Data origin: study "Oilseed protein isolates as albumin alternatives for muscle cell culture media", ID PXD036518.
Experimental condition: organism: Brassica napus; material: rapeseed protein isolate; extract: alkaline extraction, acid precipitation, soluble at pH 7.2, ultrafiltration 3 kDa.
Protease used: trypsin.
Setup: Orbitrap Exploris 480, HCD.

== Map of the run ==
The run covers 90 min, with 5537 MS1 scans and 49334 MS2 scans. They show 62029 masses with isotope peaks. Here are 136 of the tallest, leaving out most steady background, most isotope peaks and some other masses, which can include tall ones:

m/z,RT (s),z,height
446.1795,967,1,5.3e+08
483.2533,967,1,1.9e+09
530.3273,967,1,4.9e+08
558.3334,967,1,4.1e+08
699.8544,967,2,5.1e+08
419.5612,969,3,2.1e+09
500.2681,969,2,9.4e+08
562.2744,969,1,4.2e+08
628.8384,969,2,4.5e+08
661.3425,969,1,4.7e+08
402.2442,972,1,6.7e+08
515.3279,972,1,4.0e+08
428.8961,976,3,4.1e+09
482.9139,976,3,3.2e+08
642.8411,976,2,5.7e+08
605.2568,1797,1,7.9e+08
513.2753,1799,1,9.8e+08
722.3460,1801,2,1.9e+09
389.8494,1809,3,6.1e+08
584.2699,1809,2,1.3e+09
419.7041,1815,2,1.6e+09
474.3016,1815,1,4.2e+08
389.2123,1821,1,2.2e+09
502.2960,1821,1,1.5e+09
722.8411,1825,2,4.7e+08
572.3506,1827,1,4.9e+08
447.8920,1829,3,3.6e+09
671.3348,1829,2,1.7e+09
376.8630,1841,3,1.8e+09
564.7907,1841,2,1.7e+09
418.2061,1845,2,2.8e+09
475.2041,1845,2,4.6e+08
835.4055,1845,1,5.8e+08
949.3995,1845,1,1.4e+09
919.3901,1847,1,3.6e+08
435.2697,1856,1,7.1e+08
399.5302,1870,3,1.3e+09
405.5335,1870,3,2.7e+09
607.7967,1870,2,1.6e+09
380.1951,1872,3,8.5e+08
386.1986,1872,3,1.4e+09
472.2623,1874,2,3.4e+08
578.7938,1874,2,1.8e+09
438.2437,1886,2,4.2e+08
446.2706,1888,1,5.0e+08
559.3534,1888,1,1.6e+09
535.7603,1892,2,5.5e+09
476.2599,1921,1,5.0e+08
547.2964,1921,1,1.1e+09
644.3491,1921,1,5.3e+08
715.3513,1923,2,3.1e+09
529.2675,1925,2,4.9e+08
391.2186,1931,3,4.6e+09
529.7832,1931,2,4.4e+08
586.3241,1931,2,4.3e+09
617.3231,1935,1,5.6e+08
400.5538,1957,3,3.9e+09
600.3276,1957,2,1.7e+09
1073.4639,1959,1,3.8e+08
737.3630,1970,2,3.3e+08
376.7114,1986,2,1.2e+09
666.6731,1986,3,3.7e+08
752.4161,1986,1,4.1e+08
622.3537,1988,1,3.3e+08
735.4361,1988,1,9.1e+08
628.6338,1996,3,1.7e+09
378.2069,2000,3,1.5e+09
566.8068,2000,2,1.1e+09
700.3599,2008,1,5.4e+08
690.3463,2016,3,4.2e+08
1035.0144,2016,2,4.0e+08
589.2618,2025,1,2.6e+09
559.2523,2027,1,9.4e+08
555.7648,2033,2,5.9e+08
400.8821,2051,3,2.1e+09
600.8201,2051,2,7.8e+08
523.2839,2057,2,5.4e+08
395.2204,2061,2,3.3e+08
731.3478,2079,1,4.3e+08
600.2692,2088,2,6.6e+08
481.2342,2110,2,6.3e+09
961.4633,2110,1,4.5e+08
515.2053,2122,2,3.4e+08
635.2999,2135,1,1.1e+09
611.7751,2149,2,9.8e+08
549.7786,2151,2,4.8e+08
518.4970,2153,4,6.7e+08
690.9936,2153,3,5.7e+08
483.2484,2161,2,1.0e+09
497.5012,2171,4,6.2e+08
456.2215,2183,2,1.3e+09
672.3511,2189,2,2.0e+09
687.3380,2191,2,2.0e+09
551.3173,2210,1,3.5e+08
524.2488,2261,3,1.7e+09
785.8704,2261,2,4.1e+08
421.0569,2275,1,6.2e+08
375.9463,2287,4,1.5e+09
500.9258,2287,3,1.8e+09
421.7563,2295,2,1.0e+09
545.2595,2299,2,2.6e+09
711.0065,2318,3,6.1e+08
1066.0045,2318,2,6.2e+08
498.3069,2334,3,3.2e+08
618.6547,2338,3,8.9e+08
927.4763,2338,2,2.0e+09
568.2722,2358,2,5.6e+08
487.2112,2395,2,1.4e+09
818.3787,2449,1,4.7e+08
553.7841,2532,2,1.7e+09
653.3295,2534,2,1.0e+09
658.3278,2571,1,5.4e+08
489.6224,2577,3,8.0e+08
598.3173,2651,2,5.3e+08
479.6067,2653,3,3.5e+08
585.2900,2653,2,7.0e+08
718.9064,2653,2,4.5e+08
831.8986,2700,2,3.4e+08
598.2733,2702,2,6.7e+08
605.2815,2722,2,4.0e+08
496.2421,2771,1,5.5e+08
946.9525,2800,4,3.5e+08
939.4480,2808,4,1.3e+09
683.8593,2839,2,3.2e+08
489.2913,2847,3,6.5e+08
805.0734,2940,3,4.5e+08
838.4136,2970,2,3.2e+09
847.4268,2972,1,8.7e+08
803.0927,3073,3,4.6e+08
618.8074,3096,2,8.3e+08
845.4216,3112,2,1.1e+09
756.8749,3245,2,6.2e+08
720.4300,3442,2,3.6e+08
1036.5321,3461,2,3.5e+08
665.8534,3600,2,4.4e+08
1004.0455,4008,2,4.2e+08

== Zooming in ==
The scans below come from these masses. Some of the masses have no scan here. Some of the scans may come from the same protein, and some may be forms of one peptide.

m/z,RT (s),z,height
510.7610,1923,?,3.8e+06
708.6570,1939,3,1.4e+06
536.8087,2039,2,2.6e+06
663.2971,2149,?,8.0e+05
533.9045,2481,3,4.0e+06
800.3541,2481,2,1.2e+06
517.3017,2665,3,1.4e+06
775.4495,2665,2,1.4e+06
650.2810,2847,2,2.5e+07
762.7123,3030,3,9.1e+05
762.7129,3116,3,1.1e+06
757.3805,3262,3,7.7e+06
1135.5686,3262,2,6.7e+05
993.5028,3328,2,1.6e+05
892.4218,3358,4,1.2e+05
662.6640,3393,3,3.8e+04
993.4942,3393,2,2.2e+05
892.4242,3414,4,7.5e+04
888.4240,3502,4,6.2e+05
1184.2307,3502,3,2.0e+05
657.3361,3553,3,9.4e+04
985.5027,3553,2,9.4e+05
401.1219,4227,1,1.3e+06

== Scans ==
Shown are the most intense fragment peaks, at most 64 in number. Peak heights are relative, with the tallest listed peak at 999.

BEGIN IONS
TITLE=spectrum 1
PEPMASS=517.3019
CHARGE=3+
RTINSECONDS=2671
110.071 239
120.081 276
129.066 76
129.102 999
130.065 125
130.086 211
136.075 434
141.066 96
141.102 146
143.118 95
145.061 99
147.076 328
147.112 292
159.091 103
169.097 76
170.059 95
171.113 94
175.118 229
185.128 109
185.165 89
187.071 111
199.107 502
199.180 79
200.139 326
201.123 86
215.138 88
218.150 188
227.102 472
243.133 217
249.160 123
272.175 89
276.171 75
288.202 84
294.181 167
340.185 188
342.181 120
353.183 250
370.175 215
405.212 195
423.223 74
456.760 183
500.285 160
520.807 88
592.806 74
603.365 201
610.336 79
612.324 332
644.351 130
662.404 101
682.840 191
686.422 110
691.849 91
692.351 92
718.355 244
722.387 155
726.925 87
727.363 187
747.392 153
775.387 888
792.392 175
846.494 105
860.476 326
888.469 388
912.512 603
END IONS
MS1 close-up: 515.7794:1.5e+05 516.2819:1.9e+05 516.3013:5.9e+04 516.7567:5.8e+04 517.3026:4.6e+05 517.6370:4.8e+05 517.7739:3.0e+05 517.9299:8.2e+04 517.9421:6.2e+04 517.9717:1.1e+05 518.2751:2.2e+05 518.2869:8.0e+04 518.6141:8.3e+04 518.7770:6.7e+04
Assignment: PELVAKPELQNIAK, 0.99
Source protein: BnaAnng05720D protein (BnaAnng05720D, A0A078HPD4)
Assignments: 147.11 (y(1)), 218.15 (y(2)), 686.42 (y(6)), 912.51 (y(8)), 456.76 (y(8)++), 520.81 (y(9)++), 662.40 (y(12)++), 726.93 (y(13)++), 227.10 (b(2)), 340.19 (b(3)), 610.34 (b(11)++), 129.10 (y(1)-H2O), 130.09 (y(1)-NH3), 200.14 (y(2)-H2O), 201.12 (y(2)-NH3), 199.11 (a(2))

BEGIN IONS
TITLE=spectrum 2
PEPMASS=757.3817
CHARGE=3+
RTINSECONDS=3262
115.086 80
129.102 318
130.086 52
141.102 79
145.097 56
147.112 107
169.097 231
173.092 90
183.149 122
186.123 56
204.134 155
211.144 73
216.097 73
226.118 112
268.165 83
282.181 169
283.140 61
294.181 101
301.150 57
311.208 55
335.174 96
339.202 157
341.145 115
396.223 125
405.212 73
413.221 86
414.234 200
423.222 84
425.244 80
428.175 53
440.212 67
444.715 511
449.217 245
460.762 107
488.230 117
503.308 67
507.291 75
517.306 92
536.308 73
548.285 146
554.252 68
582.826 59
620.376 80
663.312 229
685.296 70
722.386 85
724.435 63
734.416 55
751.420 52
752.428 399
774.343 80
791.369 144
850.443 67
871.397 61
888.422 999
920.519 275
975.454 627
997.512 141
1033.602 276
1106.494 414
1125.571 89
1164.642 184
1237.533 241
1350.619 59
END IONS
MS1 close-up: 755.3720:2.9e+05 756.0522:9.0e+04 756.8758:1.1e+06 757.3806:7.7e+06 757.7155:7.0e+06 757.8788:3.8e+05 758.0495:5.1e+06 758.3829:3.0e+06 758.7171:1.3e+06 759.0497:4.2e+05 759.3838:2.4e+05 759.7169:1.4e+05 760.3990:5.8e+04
Assignment: GDKLPLGAPALMMSPQDVNMGK, 0.99
Source protein: BnaAnng05720D protein (BnaAnng05720D, A0A078HPD4)
Assignments: 147.11 (y(1)), 204.13 (y(2)), 335.17 (y(3)), 449.22 (y(4)), 548.29 (y(5)), 663.31 (y(6)), 791.37 (y(7)), 888.42 (y(8)), 444.72 (y(8)++), 975.45 (y(9)), 488.23 (y(9)++), 1106.49 (y(10)), 1237.53 (y(11)), 1350.62 (y(12)), 301.15 (b(3)), 414.23 (b(4)), 752.43 (b(8)), 425.24 (b(9)++), 920.52 (b(10)), 460.76 (b(10)++), 1033.60 (b(11)), 517.31 (b(11)++), 1164.64 (b(12)), 582.83 (b(12)++), 129.10 (y(1)-H2O), 130.09 (y(1)-NH3), 186.12 (y(2)-H2O), 774.34 (y(7)-NH3), 871.40 (y(8)-NH3), 283.14 (b(3)-H2O), 396.22 (b(4)-H2O), 734.42 (b(8)-H2O), 724.44 (a(8)), 141.10 (internal AP-CO), 169.10 (internal AP), 183.15 (internal LP-CO), 211.14 (internal LP), 226.12 (internal PQ), 268.17 (internal PLG), 282.18 (internal PAL), 339.20 (internal PLGA), 341.15 (internal PQD), 413.22 (internal PALM), 428.18 (internal SPQD), 440.21 (internal PQDV), 507.29 (internal PLGAPA), 554.25 (internal PQDVN), 685.30 (internal PQDVNM)
Likely co-fragmented peptide: ATSQQFQWIEFK, charge 2, m/z 756.88; its peaks: 173.09 (b(2)), 294.18 (y(2)), 423.22 (y(3)), 536.31 (y(4)), 722.39 (y(5)), 850.44 (y(6)), 997.51 (y(7)), 1125.57 (y(8))

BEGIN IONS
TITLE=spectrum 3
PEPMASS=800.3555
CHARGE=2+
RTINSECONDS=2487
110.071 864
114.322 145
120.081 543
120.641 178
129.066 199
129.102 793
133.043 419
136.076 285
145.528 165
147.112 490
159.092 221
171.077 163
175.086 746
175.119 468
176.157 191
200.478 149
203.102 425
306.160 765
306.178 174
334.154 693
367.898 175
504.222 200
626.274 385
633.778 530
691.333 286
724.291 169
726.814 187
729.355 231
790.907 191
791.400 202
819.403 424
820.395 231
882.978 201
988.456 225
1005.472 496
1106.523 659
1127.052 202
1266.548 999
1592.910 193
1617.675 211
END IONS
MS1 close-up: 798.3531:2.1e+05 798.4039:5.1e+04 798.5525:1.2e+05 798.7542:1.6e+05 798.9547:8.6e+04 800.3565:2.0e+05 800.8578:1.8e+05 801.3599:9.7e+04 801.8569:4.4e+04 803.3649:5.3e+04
Assignment: FWC[Carbamidomethyl]TWQTDRGDK, 0.99
Source protein: BnaAnng05720D protein (BnaAnng05720D, A0A078HPD4)
Assignments: 147.11 (y(1)), 691.33 (y(6)), 1005.47 (y(8)), 1106.52 (y(9)), 1266.55 (y(10)), 633.78 (y(10)++), 726.81 (y(11)++), 334.15 (b(2)), 129.10 (y(1)-H2O), 306.16 (a(2)), 120.08 (immonium F), 133.04 (immonium C(cam)), 159.09 (immonium W)

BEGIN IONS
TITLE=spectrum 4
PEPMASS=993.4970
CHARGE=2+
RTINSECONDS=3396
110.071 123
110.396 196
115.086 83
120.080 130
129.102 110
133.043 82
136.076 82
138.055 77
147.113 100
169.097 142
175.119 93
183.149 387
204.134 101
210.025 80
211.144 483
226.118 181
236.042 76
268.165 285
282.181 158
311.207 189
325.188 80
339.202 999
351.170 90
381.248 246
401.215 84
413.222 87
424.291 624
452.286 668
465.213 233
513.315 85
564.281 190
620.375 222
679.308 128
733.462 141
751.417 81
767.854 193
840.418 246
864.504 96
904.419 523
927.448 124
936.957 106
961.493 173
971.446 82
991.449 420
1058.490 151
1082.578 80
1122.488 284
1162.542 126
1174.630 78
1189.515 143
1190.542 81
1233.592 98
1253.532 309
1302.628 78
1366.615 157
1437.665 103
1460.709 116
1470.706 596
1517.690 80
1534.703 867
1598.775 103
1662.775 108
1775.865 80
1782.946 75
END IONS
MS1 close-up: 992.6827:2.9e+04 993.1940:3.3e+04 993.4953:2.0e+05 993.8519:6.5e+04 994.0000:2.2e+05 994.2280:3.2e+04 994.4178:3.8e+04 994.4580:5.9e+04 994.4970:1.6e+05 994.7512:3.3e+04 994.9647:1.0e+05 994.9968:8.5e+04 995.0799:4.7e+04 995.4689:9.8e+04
Assignment: LPLGAPALMMSPQDVNM[Oxidation]GK, 0.99
Source protein: BnaAnng05720D protein (BnaAnng05720D, A0A078HPD4)
Assignments: 147.11 (y(1)), 204.13 (y(2)), 351.17 (y(3)), 465.21 (y(4)), 564.28 (y(5)), 679.31 (y(6)), 904.42 (y(8)), 991.45 (y(9)), 1122.49 (y(10)), 1253.53 (y(11)), 1366.62 (y(12)), 1437.67 (y(13)), 1534.70 (y(14)), 767.85 (y(14)++), 1662.78 (y(16)), 1775.87 (y(17)), 936.96 (y(18)++), 211.14 (b(2)), 381.25 (b(4)), 452.29 (b(5)), 620.38 (b(7)), 733.46 (b(8)), 864.50 (b(9)), 1082.58 (b(11)), 129.10 (y(1)-H2O), 401.22 (y(4)-CH4SO), 840.42 (y(8)-CH4SO), 927.45 (y(9)-CH4SO), 1058.49 (y(10)-CH4SO), 1470.71 (y(14)-CH4SO), 1517.69 (y(14)-NH3), 1598.78 (y(16)-CH4SO), 183.15 (a(2)), 424.29 (a(5)), 961.49 (parent-CH4SO++), 169.10 (internal AP), 226.12 (internal PQ), 268.17 (internal PLG), 282.18 (internal PAL), 339.20 (internal PLGA), 413.22 (internal PALM)

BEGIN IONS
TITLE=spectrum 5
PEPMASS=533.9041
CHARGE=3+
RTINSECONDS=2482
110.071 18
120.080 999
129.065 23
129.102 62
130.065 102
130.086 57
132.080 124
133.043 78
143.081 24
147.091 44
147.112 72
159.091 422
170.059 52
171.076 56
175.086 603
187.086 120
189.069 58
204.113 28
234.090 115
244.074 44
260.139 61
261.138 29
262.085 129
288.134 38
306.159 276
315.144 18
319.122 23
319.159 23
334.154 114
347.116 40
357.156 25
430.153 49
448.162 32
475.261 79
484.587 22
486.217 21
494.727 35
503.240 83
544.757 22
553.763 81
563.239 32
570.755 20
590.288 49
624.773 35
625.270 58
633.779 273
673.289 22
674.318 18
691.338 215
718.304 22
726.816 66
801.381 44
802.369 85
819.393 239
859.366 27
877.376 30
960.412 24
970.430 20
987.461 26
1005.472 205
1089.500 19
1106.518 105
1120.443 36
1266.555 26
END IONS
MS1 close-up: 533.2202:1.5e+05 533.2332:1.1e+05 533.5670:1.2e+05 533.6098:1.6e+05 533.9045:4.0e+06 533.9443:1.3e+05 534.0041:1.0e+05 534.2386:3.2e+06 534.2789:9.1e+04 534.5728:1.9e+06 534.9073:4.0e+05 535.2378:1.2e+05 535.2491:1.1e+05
Same neutral mass as scan 3, in a different charge state and at about the same time. Recurring here: scan 3's b(2), y(1), y(6), y(8), y(9), y(10), y(10)++ and y(11)++.
Assignment: FWC[Carbamidomethyl]TWQTDRGDK, 0.99
Source protein: BnaAnng05720D protein (BnaAnng05720D, A0A078HPD4)
Assignments: 147.11 (y(1)), 319.16 (y(3)), 475.26 (y(4)), 590.29 (y(5)), 691.34 (y(6)), 819.39 (y(7)), 1005.47 (y(8)), 503.24 (y(8)++), 1106.52 (y(9)), 553.76 (y(9)++), 1266.56 (y(10)), 633.78 (y(10)++), 726.82 (y(11)++), 334.15 (b(2)), 129.10 (y(1)-H2O), 130.09 (y(1)-NH3), 801.38 (y(7)-H2O), 802.37 (y(7)-NH3), 987.46 (y(8)-H2O), 494.73 (y(8)-NH3++), 1089.50 (y(9)-NH3), 544.76 (y(9)-H2O++), 624.77 (y(10)-H2O++), 625.27 (y(10)-NH3++), 306.16 (a(2)), 234.09 (internal C[Carbamidomethyl]T-CO), 244.07 (internal C[Carbamidomethyl]T-H2O), 260.14 (internal TW-CO), 262.09 (internal C[Carbamidomethyl]T), 288.13 (internal TW), 315.14 (internal WQ), 319.12 (internal WC[Carbamidomethyl]-CO), 347.12 (internal WC[Carbamidomethyl]), 430.15 (internal WC[Carbamidomethyl]T-H2O), 448.16 (internal WC[Carbamidomethyl]T), 120.08 (immonium F), 133.04 (immonium C(cam)), 159.09 (immonium W)

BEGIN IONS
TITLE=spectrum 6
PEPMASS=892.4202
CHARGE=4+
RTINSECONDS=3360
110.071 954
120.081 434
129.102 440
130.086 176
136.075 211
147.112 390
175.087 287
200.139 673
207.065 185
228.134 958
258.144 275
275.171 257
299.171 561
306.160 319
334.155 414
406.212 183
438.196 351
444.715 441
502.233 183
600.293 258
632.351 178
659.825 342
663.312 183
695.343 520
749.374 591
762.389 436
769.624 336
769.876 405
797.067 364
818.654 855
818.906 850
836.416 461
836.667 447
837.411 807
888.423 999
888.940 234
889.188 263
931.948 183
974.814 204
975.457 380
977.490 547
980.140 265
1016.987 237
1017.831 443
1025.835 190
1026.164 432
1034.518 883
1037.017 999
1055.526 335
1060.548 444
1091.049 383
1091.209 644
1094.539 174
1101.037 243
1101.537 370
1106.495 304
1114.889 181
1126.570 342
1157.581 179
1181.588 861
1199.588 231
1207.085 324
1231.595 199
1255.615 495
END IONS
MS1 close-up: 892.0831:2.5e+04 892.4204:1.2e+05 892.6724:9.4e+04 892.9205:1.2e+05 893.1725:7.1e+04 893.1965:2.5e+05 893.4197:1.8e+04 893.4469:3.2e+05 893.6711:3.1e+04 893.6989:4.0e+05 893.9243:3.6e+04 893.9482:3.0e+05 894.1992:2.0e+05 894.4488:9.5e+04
Against scan 2, this peptide measures about 1296.53 Da heavier. Shared peaks include that scan's y(1), y(6), y(8), y(8)++, y(9) and y(10).
Assignment: FWC[Carbamidomethyl]TWQTDRGDKLPLGAPALM[Oxidation]MSPQDVNMGK, 0.85
Source protein: BnaAnng05720D protein (BnaAnng05720D, A0A078HPD4)
Assignments: 147.11 (y(1)), 663.31 (y(6)), 888.42 (y(8)), 444.72 (y(8)++), 975.46 (y(9)), 1106.50 (y(10)), 334.16 (b(2)), 1016.99 (b(17)++), 1101.04 (b(19)++), 1157.58 (b(20)++), 129.10 (y(1)-H2O), 130.09 (y(1)-NH3), 306.16 (a(2)), 120.08 (immonium F), 1101.54 (b(19)++ 13C)
Likely co-fragmented peptide: NLAPVHEGGGKPPQDPLSSAIDAHFGSLEELMQK, charge 4, m/z 893.20; its peaks: 228.13 (b(2)), 275.17 (y(2)), 299.17 (b(3)), 406.21 (y(3)), 632.35 (b(6)), 977.49 (y(8)), 1034.52 (y(9)), 1060.55 (b(11)), 1181.59 (y(10))

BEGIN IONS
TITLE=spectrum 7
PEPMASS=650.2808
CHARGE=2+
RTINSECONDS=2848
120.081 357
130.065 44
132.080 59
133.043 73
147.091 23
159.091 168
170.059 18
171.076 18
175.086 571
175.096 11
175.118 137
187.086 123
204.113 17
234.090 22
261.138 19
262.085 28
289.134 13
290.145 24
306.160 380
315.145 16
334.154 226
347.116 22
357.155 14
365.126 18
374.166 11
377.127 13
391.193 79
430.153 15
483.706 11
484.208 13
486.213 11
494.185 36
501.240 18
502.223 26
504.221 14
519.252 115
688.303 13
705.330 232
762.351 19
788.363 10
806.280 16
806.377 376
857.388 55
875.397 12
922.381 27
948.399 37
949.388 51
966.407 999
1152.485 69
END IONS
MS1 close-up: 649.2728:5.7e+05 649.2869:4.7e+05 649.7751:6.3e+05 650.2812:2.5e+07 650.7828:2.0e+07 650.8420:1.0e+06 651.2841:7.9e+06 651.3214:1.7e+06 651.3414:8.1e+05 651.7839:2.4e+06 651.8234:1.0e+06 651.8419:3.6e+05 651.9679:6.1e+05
Against scan 5, this peptide measures about 300.14 Da lighter. Recurring here: that scan's b(2). Shifted by that mass: that scan's y(4) to 175.12 (y(1) here), y(5) to 290.15 (y(2) here), y(6) to 391.19 (y(3) here), y(7) to 519.25 (y(4) here), y(8) to 705.33 (y(5) here).
Assignment: FWC[Carbamidomethyl]TWQTDR, 0.99
Source protein: BnaAnng05720D protein (BnaAnng05720D, A0A078HPD4)
Assignments: 175.12 (y(1)), 290.15 (y(2)), 391.19 (y(3)), 519.25 (y(4)), 705.33 (y(5)), 806.38 (y(6)), 966.41 (y(7)), 483.71 (y(7)++), 1152.49 (y(8)), 334.15 (b(2)), 494.19 (b(3)), 374.17 (y(3)-NH3), 501.24 (y(4)-H2O), 502.22 (y(4)-NH3), 688.30 (y(5)-NH3), 788.36 (y(6)-H2O), 948.40 (y(7)-H2O), 949.39 (y(7)-NH3), 306.16 (a(2)), 234.09 (internal C[Carbamidomethyl]T-CO), 262.09 (internal C[Carbamidomethyl]T), 315.15 (internal WQ), 347.12 (internal WC[Carbamidomethyl]), 120.08 (immonium F), 133.04 (immonium C(cam)), 159.09 (immonium W), 484.21 (y(7)++ 13C)

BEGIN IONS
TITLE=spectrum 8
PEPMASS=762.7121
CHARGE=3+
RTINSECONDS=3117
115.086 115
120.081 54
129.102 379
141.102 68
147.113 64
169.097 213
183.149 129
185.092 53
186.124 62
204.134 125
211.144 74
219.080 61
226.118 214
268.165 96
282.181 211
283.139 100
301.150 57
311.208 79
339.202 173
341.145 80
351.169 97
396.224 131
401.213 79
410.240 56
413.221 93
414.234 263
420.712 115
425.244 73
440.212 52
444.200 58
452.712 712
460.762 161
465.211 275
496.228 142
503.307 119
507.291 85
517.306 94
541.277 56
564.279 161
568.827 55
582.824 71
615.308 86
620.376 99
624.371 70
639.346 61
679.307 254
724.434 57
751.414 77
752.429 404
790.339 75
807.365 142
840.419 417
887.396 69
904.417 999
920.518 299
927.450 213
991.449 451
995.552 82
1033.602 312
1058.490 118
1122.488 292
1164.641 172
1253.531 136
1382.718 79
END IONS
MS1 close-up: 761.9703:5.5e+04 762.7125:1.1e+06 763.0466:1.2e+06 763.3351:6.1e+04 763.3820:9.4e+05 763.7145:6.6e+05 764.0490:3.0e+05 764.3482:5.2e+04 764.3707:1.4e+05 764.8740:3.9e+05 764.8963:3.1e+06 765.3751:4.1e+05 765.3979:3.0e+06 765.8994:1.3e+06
Relative to scan 2, the neutral mass is about 15.99 Da heavier. Shared peaks include scan 2's b(10), b(10)++, b(11), b(11)++, b(12), b(12)++, y(1) and y(2). Moved by the same mass: scan 2's y(3) to 351.17, y(4) to 465.21, y(5) to 564.28, y(6) to 679.31, y(7) to 807.37.
Assignment: GDKLPLGAPALMMSPQDVNM[Oxidation]GK, 0.99
Source protein: BnaAnng05720D protein (BnaAnng05720D, A0A078HPD4)
Assignments: 147.11 (y(1)), 204.13 (y(2)), 351.17 (y(3)), 465.21 (y(4)), 564.28 (y(5)), 679.31 (y(6)), 807.37 (y(7)), 904.42 (y(8)), 452.71 (y(8)++), 991.45 (y(9)), 496.23 (y(9)++), 1122.49 (y(10)), 1253.53 (y(11)), 301.15 (b(3)), 414.23 (b(4)), 624.37 (b(6)), 752.43 (b(8)), 425.24 (b(9)++), 920.52 (b(10)), 460.76 (b(10)++), 1033.60 (b(11)), 517.31 (b(11)++), 1164.64 (b(12)), 582.82 (b(12)++), 1382.72 (b(14)), 129.10 (y(1)-H2O), 186.12 (y(2)-H2O), 401.21 (y(4)-CH4SO), 615.31 (y(6)-CH4SO), 790.34 (y(7)-NH3), 840.42 (y(8)-CH4SO), 887.40 (y(8)-NH3), 420.71 (y(8)-CH4SO++), 444.20 (y(8)-NH3++), 927.45 (y(9)-CH4SO), 1058.49 (y(10)-CH4SO), 283.14 (b(3)-H2O), 396.22 (b(4)-H2O), 639.35 (b(13)-H2O++), 724.43 (a(8)), 141.10 (internal AP-CO), 169.10 (internal AP), 183.15 (internal LP-CO), 185.09 (internal SP), 211.14 (internal LP), 219.08 (internal MS), 226.12 (internal PQ), 268.17 (internal PLG), 282.18 (internal PAL), 339.20 (internal PLGA), 341.15 (internal PQD), 413.22 (internal PALM), 440.21 (internal PQDV), 507.29 (internal PLGAPA)

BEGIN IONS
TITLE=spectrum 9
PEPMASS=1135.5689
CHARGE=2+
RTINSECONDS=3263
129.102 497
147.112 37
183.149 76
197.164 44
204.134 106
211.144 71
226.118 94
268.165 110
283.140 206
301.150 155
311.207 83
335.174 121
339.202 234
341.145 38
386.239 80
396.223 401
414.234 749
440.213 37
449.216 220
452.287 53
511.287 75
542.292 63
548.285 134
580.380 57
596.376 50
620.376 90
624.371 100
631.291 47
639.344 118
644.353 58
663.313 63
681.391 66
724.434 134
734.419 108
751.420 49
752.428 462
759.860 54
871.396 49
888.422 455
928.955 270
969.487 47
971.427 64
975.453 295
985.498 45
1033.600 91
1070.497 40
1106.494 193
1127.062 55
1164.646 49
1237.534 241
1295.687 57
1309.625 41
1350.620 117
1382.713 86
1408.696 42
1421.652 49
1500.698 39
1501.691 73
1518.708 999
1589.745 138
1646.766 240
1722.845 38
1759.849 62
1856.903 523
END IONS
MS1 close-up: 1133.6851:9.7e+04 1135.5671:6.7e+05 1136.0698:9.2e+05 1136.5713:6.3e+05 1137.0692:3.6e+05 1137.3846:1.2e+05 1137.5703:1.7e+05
The same neutral mass as scan 2, in a different charge state and at about the same time. Recurring here: that scan's y(4), y(5), y(6), y(8), y(9), y(10), y(11) and y(12).
Assignment: GDKLPLGAPALMMSPQDVNMGK, 0.99
Source protein: BnaAnng05720D protein (BnaAnng05720D, A0A078HPD4)
Assignments: 147.11 (y(1)), 204.13 (y(2)), 335.17 (y(3)), 449.22 (y(4)), 548.29 (y(5)), 663.31 (y(6)), 888.42 (y(8)), 975.45 (y(9)), 1106.49 (y(10)), 1237.53 (y(11)), 1350.62 (y(12)), 1421.65 (y(13)), 1518.71 (y(14)), 759.86 (y(14)++), 1589.75 (y(15)), 1646.77 (y(16)), 1759.85 (y(17)), 1856.90 (y(18)), 928.96 (y(18)++), 985.50 (y(19)++), 301.15 (b(3)), 414.23 (b(4)), 511.29 (b(5)), 624.37 (b(6)), 681.39 (b(7)), 752.43 (b(8)), 1033.60 (b(11)), 1164.65 (b(12)), 1295.69 (b(13)), 1382.71 (b(14)), 1722.85 (b(17)), 129.10 (y(1)-H2O), 871.40 (y(8)-NH3), 1500.70 (y(14)-H2O), 1501.69 (y(14)-NH3), 283.14 (b(3)-H2O), 396.22 (b(4)-H2O), 734.42 (b(8)-H2O), 639.34 (b(13)-H2O++), 386.24 (a(4)), 596.38 (a(6)), 724.43 (a(8)), 1127.06 (parent-NH3++), 183.15 (internal LP-CO), 211.14 (internal LP), 226.12 (internal PQ), 268.17 (internal PLG), 339.20 (internal PLGA), 341.15 (internal PQD), 440.21 (internal PQDV), 631.29 (internal PALMMS)

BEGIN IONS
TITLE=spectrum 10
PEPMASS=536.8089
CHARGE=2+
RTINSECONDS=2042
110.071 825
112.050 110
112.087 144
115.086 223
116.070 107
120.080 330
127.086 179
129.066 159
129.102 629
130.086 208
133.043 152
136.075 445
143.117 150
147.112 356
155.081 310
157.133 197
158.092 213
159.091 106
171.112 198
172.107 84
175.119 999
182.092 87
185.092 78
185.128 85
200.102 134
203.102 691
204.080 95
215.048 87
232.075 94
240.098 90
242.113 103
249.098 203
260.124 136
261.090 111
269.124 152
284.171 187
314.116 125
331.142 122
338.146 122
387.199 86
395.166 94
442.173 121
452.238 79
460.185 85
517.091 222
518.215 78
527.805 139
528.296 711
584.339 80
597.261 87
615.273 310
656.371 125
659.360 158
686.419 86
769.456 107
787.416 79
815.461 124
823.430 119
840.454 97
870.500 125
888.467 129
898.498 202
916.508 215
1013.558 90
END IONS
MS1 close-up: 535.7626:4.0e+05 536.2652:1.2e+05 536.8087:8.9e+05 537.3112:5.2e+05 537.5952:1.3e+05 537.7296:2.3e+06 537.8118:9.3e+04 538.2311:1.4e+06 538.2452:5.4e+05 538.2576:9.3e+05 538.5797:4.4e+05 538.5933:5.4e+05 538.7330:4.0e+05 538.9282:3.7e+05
Assignment: RTEIVGLER, 0.99
Source protein: BnaAnng05720D protein (BnaAnng05720D, A0A078HPD4)
Assignments: 175.12 (y(1)), 686.42 (y(6)), 815.46 (y(7)), 916.51 (y(8)), 387.20 (b(3)), 656.37 (b(6)), 769.46 (b(7)), 898.50 (b(8)), 158.09 (y(1)-NH3), 870.50 (a(8)), 527.81 (parent-H2O++), 528.30 (parent-NH3++), 112.09 (immonium R-NH3)

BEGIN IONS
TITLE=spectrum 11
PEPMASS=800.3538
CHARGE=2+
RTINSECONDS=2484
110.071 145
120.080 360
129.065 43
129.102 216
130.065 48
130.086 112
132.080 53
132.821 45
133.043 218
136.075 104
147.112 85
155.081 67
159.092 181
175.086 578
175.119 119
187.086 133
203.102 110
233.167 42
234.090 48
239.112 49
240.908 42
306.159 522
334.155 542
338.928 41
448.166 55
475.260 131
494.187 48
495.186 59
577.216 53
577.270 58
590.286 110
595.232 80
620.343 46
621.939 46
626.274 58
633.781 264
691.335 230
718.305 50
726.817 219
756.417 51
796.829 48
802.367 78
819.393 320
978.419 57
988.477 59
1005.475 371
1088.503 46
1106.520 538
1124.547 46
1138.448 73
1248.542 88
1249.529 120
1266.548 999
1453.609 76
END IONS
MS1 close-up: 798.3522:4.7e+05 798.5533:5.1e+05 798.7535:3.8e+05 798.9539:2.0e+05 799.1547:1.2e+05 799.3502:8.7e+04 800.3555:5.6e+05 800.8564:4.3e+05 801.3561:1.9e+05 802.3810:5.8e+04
Same neutral mass as scan 5, in a different charge state and at about the same time. Recurring here: that scan's y(5), y(6), y(7), y(8), y(9), y(10), y(10)++ and y(11)++.
Assignment: FWC[Carbamidomethyl]TWQTDRGDK, 0.99
Source protein: BnaAnng05720D protein (BnaAnng05720D, A0A078HPD4)
Assignments: 147.11 (y(1)), 475.26 (y(4)), 590.29 (y(5)), 691.34 (y(6)), 819.39 (y(7)), 1005.48 (y(8)), 1106.52 (y(9)), 1266.55 (y(10)), 633.78 (y(10)++), 726.82 (y(11)++), 334.16 (b(2)), 494.19 (b(3)), 595.23 (b(4)), 129.10 (y(1)-H2O), 130.09 (y(1)-NH3), 802.37 (y(7)-NH3), 1088.50 (y(9)-H2O), 1248.54 (y(10)-H2O), 1249.53 (y(10)-NH3), 577.22 (b(4)-H2O), 306.16 (a(2)), 448.17 (internal WC[Carbamidomethyl]T), 120.08 (immonium F), 133.04 (immonium C(cam)), 159.09 (immonium W)

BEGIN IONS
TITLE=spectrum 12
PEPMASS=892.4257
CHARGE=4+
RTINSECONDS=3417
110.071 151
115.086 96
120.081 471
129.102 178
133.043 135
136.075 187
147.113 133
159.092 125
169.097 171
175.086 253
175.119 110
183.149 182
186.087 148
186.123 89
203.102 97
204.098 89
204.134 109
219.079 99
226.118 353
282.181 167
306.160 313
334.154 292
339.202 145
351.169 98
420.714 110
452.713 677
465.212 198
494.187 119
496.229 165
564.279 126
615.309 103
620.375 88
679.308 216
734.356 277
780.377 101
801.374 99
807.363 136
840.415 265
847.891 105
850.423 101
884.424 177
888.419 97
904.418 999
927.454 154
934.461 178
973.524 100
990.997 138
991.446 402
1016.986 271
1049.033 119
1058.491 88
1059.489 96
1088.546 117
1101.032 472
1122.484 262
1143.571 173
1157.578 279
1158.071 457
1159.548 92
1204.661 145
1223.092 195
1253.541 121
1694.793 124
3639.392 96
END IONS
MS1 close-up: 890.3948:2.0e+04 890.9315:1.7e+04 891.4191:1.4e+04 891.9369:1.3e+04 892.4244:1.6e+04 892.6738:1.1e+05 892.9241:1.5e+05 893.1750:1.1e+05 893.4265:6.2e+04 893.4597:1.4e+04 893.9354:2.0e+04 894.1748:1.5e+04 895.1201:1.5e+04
The same precursor as scan 6. A modification may sit on another residue here, which would move the fragments between the two sites. Recurring here: scan 6's b(2), b(17)++, b(19)++, b(20)++ and y(1).
Assignment: FWC[Carbamidomethyl]TWQTDRGDKLPLGAPALMMSPQDVNM[Oxidation]GK, 0.99
Source protein: BnaAnng05720D protein (BnaAnng05720D, A0A078HPD4)
Assignments: 147.11 (y(1)), 204.13 (y(2)), 351.17 (y(3)), 465.21 (y(4)), 564.28 (y(5)), 679.31 (y(6)), 807.36 (y(7)), 904.42 (y(8)), 452.71 (y(8)++), 991.45 (y(9)), 496.23 (y(9)++), 1122.48 (y(10)), 1253.54 (y(11)), 888.42 (y(17)++), 1143.57 (y(22)++), 334.15 (b(2)), 494.19 (b(3)), 1694.79 (b(13)), 847.89 (b(13)++), 1016.99 (b(17)++), 1101.03 (b(19)++), 734.36 (b(19)+++), 1157.58 (b(20)++), 1223.09 (b(21)++), 129.10 (y(1)-H2O), 186.12 (y(2)-H2O), 615.31 (y(6)-CH4SO), 840.42 (y(8)-CH4SO), 420.71 (y(8)-CH4SO++), 927.45 (y(9)-CH4SO), 1058.49 (y(10)-CH4SO), 1049.03 (y(20)-NH3++), 306.16 (a(2)), 169.10 (internal AP), 219.08 (internal MS), 226.12 (internal PQ), 282.18 (internal PAL), 339.20 (internal PLGA), 120.08 (immonium F), 133.04 (immonium C(cam)), 159.09 (immonium W), 1059.49 (y(10)-CH4SO 13C), 1158.07 (b(20)++ 13C)

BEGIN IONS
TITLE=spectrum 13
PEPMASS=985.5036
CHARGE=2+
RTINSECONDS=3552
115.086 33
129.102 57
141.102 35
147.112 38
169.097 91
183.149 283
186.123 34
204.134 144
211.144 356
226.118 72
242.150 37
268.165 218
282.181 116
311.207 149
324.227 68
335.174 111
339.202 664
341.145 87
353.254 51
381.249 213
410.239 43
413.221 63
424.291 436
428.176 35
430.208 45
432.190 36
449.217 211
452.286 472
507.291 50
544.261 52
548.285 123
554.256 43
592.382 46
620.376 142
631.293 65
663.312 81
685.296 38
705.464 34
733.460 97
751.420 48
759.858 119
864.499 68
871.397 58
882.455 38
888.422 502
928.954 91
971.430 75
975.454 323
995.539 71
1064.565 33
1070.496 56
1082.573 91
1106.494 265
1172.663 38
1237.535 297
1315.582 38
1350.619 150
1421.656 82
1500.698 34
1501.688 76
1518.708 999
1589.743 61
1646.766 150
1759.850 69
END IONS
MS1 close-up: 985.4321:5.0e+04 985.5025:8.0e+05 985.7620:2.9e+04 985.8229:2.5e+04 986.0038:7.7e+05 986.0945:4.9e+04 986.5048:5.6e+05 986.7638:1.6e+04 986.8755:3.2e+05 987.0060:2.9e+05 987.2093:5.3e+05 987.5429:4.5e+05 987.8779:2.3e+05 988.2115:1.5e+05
Against scan 4, the neutral mass is about 15.99 Da lighter. Recurring here: scan 4's b(4), b(5), b(7), b(8), b(9), b(11), y(1) and y(2). Shifted by that mass: scan 4's y(3) to 335.17, y(4) to 449.22, y(5) to 548.29, y(6) to 663.31, y(8) to 888.42.
Assignment: LPLGAPALMMSPQDVNMGK, 0.90
Source protein: BnaAnng05720D protein (BnaAnng05720D, A0A078HPD4)
Assignments: 147.11 (y(1)), 204.13 (y(2)), 335.17 (y(3)), 449.22 (y(4)), 548.29 (y(5)), 663.31 (y(6)), 888.42 (y(8)), 975.45 (y(9)), 1106.49 (y(10)), 1237.54 (y(11)), 1350.62 (y(12)), 1421.66 (y(13)), 1518.71 (y(14)), 759.86 (y(14)++), 1589.74 (y(15)), 1646.77 (y(16)), 1759.85 (y(17)), 928.95 (y(18)++), 211.14 (b(2)), 324.23 (b(3)), 381.25 (b(4)), 452.29 (b(5)), 620.38 (b(7)), 733.46 (b(8)), 864.50 (b(9)), 995.54 (b(10)), 1082.57 (b(11)), 129.10 (y(1)-H2O), 186.12 (y(2)-H2O), 432.19 (y(4)-NH3), 871.40 (y(8)-NH3), 1500.70 (y(14)-H2O), 1501.69 (y(14)-NH3), 1064.57 (b(11)-H2O), 183.15 (a(2)), 353.25 (a(4)), 424.29 (a(5)), 592.38 (a(7)), 705.46 (a(8)), 141.10 (internal AP-CO), 169.10 (internal AP), 226.12 (internal PQ), 242.15 (internal LGA), 268.17 (internal PLG), 282.18 (internal PAL), 339.20 (internal PLGA), 341.15 (internal PQD), 413.22 (internal PALM), 428.18 (internal SPQD), 507.29 (internal PLGAPA), 544.26 (internal PALMM), 554.26 (internal PQDVN), 631.29 (internal PALMMS), 685.30 (internal PQDVNM)

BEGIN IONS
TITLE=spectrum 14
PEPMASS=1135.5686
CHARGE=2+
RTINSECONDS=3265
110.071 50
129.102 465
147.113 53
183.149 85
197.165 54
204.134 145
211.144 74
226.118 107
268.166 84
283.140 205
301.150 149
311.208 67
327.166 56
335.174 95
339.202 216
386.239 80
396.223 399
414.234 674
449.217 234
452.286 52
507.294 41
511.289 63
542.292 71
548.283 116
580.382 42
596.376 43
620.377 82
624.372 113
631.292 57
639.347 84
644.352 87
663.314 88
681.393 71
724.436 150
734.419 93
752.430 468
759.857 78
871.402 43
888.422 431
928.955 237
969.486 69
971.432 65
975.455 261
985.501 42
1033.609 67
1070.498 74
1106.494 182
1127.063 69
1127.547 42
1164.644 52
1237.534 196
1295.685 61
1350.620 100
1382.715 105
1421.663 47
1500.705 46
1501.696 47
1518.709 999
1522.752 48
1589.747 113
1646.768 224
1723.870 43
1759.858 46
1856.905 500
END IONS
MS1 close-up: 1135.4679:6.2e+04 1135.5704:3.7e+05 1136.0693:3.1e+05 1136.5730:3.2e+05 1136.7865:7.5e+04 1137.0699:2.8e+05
The same precursor as scan 9 and at about the same time. Shared peaks include that scan's y(14), y(14)++, y(15), y(16), y(17), y(18), y(18)++ and y(19)++.
Assignment: GDKLPLGAPALMMSPQDVNMGK, 0.99
Source protein: BnaAnng05720D protein (BnaAnng05720D, A0A078HPD4)
Assignments: 147.11 (y(1)), 204.13 (y(2)), 335.17 (y(3)), 449.22 (y(4)), 548.28 (y(5)), 663.31 (y(6)), 888.42 (y(8)), 975.46 (y(9)), 1106.49 (y(10)), 1237.53 (y(11)), 1350.62 (y(12)), 1421.66 (y(13)), 1518.71 (y(14)), 759.86 (y(14)++), 1589.75 (y(15)), 1646.77 (y(16)), 1759.86 (y(17)), 1856.91 (y(18)), 928.96 (y(18)++), 985.50 (y(19)++), 301.15 (b(3)), 414.23 (b(4)), 511.29 (b(5)), 624.37 (b(6)), 681.39 (b(7)), 752.43 (b(8)), 1033.61 (b(11)), 1164.64 (b(12)), 1295.69 (b(13)), 1382.72 (b(14)), 129.10 (y(1)-H2O), 871.40 (y(8)-NH3), 1500.71 (y(14)-H2O), 1501.70 (y(14)-NH3), 283.14 (b(3)-H2O), 396.22 (b(4)-H2O), 734.42 (b(8)-H2O), 639.35 (b(13)-H2O++), 386.24 (a(4)), 596.38 (a(6)), 724.44 (a(8)), 1127.06 (parent-NH3++), 183.15 (internal LP-CO), 211.14 (internal LP), 226.12 (internal PQ), 268.17 (internal PLG), 339.20 (internal PLGA), 507.29 (internal PLGAPA), 631.29 (internal PALMMS)

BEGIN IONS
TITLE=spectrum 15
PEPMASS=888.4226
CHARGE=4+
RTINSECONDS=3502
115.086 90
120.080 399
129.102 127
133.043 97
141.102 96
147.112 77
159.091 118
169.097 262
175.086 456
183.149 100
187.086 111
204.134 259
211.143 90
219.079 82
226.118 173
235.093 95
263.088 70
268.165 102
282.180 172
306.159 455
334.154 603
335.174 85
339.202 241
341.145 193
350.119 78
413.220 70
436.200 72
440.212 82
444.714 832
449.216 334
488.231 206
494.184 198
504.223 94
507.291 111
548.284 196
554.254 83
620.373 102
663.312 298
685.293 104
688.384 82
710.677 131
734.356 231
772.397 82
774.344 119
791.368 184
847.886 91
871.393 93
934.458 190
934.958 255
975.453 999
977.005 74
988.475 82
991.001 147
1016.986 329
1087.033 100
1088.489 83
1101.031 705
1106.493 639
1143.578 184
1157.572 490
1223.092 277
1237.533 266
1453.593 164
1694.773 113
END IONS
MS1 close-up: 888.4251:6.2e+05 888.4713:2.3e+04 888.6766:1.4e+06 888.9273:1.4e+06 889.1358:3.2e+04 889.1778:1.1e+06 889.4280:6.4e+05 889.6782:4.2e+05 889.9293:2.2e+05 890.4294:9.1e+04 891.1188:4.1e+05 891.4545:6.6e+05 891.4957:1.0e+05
Relative to scan 6, the neutral mass is about 15.99 Da lighter. Recurring here: scan 6's b(17)++, b(19)++, b(20)++, y(1), y(6), y(8)++, y(9) and y(10).
Assignment: FWC[Carbamidomethyl]TWQTDRGDKLPLGAPALMMSPQDVNMGK, 0.99
Source protein: BnaAnng05720D protein (BnaAnng05720D, A0A078HPD4)
Assignments: 147.11 (y(1)), 204.13 (y(2)), 335.17 (y(3)), 449.22 (y(4)), 548.28 (y(5)), 663.31 (y(6)), 791.37 (y(7)), 444.71 (y(8)++), 975.45 (y(9)), 488.23 (y(9)++), 1106.49 (y(10)), 1237.53 (y(11)), 334.15 (b(2)), 494.18 (b(3)), 1453.59 (b(11)), 1694.77 (b(13)), 847.89 (b(13)++), 1016.99 (b(17)++), 710.68 (b(18)+++), 1101.03 (b(19)++), 734.36 (b(19)+++), 1157.57 (b(20)++), 1223.09 (b(21)++), 129.10 (y(1)-H2O), 774.34 (y(7)-NH3), 871.39 (y(8)-NH3), 436.20 (y(8)-NH3++), 1088.49 (y(10)-H2O), 306.16 (a(2)), 141.10 (internal AP-CO), 169.10 (internal AP), 183.15 (internal LP-CO), 211.14 (internal LP), 219.08 (internal MS), 226.12 (internal PQ), 235.09 (internal MM-CO), 263.09 (internal MM), 268.17 (internal PLG), 282.18 (internal PAL), 339.20 (internal PLGA), 341.15 (internal PQD), 350.12 (internal MMS), 413.22 (internal PALM), 440.21 (internal PQDV), 507.29 (internal PLGAPA), 554.25 (internal PQDVN), 685.29 (internal PQDVNM), 120.08 (immonium F), 133.04 (immonium C(cam)), 159.09 (immonium W)

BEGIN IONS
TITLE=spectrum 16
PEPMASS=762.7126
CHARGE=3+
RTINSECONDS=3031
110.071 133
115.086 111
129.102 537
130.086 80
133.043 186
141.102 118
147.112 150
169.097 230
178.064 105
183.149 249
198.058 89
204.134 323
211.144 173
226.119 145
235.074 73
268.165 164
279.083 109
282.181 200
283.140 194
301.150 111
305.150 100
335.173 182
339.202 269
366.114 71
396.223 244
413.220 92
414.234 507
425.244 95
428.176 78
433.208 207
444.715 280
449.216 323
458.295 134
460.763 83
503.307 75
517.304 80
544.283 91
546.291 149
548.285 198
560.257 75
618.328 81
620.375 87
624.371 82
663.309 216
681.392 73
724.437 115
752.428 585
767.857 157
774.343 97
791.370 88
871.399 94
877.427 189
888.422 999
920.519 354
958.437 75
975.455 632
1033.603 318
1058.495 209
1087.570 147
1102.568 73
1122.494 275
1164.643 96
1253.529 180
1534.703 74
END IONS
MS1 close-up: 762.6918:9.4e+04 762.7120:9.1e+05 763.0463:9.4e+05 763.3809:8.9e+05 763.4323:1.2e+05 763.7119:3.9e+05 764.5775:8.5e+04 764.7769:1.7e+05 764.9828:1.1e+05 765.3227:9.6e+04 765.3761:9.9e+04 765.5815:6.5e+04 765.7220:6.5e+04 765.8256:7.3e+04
Same precursor as scan 8. A modification may sit on another residue here, which would move the fragments between the two sites. The peaks in common include scan 8's b(10)++, b(11), b(11)++, b(12), y(1), y(2), y(10) and y(11).
Assignment: GDKLPLGAPALMM[Oxidation]SPQDVNMGK, 0.99
Source protein: BnaAnng05720D protein (BnaAnng05720D, A0A078HPD4)
Assignments: 147.11 (y(1)), 204.13 (y(2)), 335.17 (y(3)), 449.22 (y(4)), 548.29 (y(5)), 663.31 (y(6)), 791.37 (y(7)), 888.42 (y(8)), 444.72 (y(8)++), 975.46 (y(9)), 1122.49 (y(10)), 1253.53 (y(11)), 1534.70 (y(14)), 767.86 (y(14)++), 301.15 (b(3)), 414.23 (b(4)), 624.37 (b(6)), 681.39 (b(7)), 752.43 (b(8)), 425.24 (b(9)++), 920.52 (b(10)), 460.76 (b(10)++), 1033.60 (b(11)), 517.30 (b(11)++), 1164.64 (b(12)), 129.10 (y(1)-H2O), 130.09 (y(1)-NH3), 774.34 (y(7)-NH3), 871.40 (y(8)-NH3), 958.44 (y(9)-NH3), 1058.50 (y(10)-CH4SO), 283.14 (b(3)-H2O), 396.22 (b(4)-H2O), 724.44 (a(8)), 141.10 (internal AP-CO), 169.10 (internal AP), 183.15 (internal LP-CO), 211.14 (internal LP), 226.12 (internal PQ), 235.07 (internal M[Oxidation]S), 268.17 (internal PLG), 279.08 (internal MM[Oxidation]), 282.18 (internal PAL), 339.20 (internal PLGA), 366.11 (internal MM[Oxidation]S), 413.22 (internal PALM), 428.18 (internal SPQD), 560.26 (internal PALMM[Oxidation])

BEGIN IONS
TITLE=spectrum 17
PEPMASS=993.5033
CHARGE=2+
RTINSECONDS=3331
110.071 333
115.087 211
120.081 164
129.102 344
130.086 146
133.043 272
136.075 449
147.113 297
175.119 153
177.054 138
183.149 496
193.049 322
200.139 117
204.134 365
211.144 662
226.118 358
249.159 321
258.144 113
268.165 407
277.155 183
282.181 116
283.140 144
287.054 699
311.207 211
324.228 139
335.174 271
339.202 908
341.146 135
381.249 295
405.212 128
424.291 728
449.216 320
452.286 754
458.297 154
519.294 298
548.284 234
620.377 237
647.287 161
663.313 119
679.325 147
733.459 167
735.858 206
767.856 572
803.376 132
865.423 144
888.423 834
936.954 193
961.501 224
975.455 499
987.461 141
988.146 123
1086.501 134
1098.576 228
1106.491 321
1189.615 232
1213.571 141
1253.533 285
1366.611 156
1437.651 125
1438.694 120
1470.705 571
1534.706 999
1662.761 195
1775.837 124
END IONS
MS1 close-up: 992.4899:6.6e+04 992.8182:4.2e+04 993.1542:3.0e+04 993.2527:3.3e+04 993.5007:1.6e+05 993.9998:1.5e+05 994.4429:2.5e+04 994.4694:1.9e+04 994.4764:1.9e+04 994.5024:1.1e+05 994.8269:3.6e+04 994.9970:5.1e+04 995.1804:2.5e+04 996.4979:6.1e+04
Same precursor as scan 4. A modification may sit on another residue here, which would move the fragments between the two sites. Recurring here: scan 4's y(11), y(12), y(13), y(14), y(14)++, y(16), y(17) and y(18)++.
Assignment: LPLGAPALM[Oxidation]MSPQDVNMGK, 0.85
Source protein: BnaAnng05720D protein (BnaAnng05720D, A0A078HPD4)
Assignments: 147.11 (y(1)), 204.13 (y(2)), 335.17 (y(3)), 449.22 (y(4)), 548.28 (y(5)), 663.31 (y(6)), 888.42 (y(8)), 975.46 (y(9)), 1106.49 (y(10)), 1253.53 (y(11)), 1366.61 (y(12)), 1437.65 (y(13)), 1534.71 (y(14)), 767.86 (y(14)++), 803.38 (y(15)++), 1662.76 (y(16)), 1775.84 (y(17)), 936.95 (y(18)++), 211.14 (b(2)), 324.23 (b(3)), 381.25 (b(4)), 452.29 (b(5)), 620.38 (b(7)), 733.46 (b(8)), 1098.58 (b(11)), 1438.69 (b(14)), 129.10 (y(1)-H2O), 130.09 (y(1)-NH3), 1470.71 (y(14)-CH4SO), 735.86 (y(14)-CH4SO++), 183.15 (a(2)), 424.29 (a(5)), 961.50 (parent-CH4SO++), 226.12 (internal PQ), 268.17 (internal PLG), 282.18 (internal PAL), 339.20 (internal PLGA), 341.15 (internal PQD), 647.29 (internal PALM[Oxidation]MS)

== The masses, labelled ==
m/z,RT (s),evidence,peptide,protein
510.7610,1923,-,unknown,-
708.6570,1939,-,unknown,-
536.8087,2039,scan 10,RTEIVGLER,BnaAnng05720D protein (A0A078HPD4)
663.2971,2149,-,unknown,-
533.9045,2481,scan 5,FWC[Carbamidomethyl]TWQTDRGDK,BnaAnng05720D protein (A0A078HPD4)
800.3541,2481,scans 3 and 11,FWC[Carbamidomethyl]TWQTDRGDK,BnaAnng05720D protein (A0A078HPD4)
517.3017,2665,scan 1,PELVAKPELQNIAK,BnaAnng05720D protein (A0A078HPD4)
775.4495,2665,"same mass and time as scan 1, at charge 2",PELVAKPELQNIAK,BnaAnng05720D protein (A0A078HPD4)
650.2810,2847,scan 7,FWC[Carbamidomethyl]TWQTDR,BnaAnng05720D protein (A0A078HPD4)
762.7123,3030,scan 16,GDKLPLGAPALMM[Oxidation]SPQDVNMGK,BnaAnng05720D protein (A0A078HPD4)
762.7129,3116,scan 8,GDKLPLGAPALMMSPQDVNM[Oxidation]GK,BnaAnng05720D protein (A0A078HPD4)
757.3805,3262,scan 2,GDKLPLGAPALMMSPQDVNMGK,BnaAnng05720D protein (A0A078HPD4)
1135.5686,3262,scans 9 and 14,GDKLPLGAPALMMSPQDVNMGK,BnaAnng05720D protein (A0A078HPD4)
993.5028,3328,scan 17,LPLGAPALM[Oxidation]MSPQDVNMGK,BnaAnng05720D protein (A0A078HPD4)
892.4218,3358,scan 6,FWC[Carbamidomethyl]TWQTDRGDKLPLGAPALM[Oxidation]MSPQDVNMGK,BnaAnng05720D protein (A0A078HPD4)
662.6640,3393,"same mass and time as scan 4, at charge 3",LPLGAPALMMSPQDVNM[Oxidation]GK,BnaAnng05720D protein (A0A078HPD4)
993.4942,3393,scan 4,LPLGAPALMMSPQDVNM[Oxidation]GK,BnaAnng05720D protein (A0A078HPD4)
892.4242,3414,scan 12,FWC[Carbamidomethyl]TWQTDRGDKLPLGAPALMMSPQDVNM[Oxidation]GK,BnaAnng05720D protein (A0A078HPD4)
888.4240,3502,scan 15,FWC[Carbamidomethyl]TWQTDRGDKLPLGAPALMMSPQDVNMGK,BnaAnng05720D protein (A0A078HPD4)
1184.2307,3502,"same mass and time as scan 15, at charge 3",FWC[Carbamidomethyl]TWQTDRGDKLPLGAPALMMSPQDVNMGK,BnaAnng05720D protein (A0A078HPD4)
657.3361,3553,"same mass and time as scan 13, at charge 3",LPLGAPALMMSPQDVNMGK,BnaAnng05720D protein (A0A078HPD4)
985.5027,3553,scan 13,LPLGAPALMMSPQDVNMGK,BnaAnng05720D protein (A0A078HPD4)
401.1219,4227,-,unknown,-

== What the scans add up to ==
- Scans 1, 2, 3, 4, 5, 6, 7, 8, 9, 10, 11, 12, 13, 14, 15, 16 and 17: 7 peptides of BnaAnng05720D protein (BnaAnng05720D, A0A078HPD4). These scans cover residues 135-148, 153-183 and 207-215 of its 246 residues.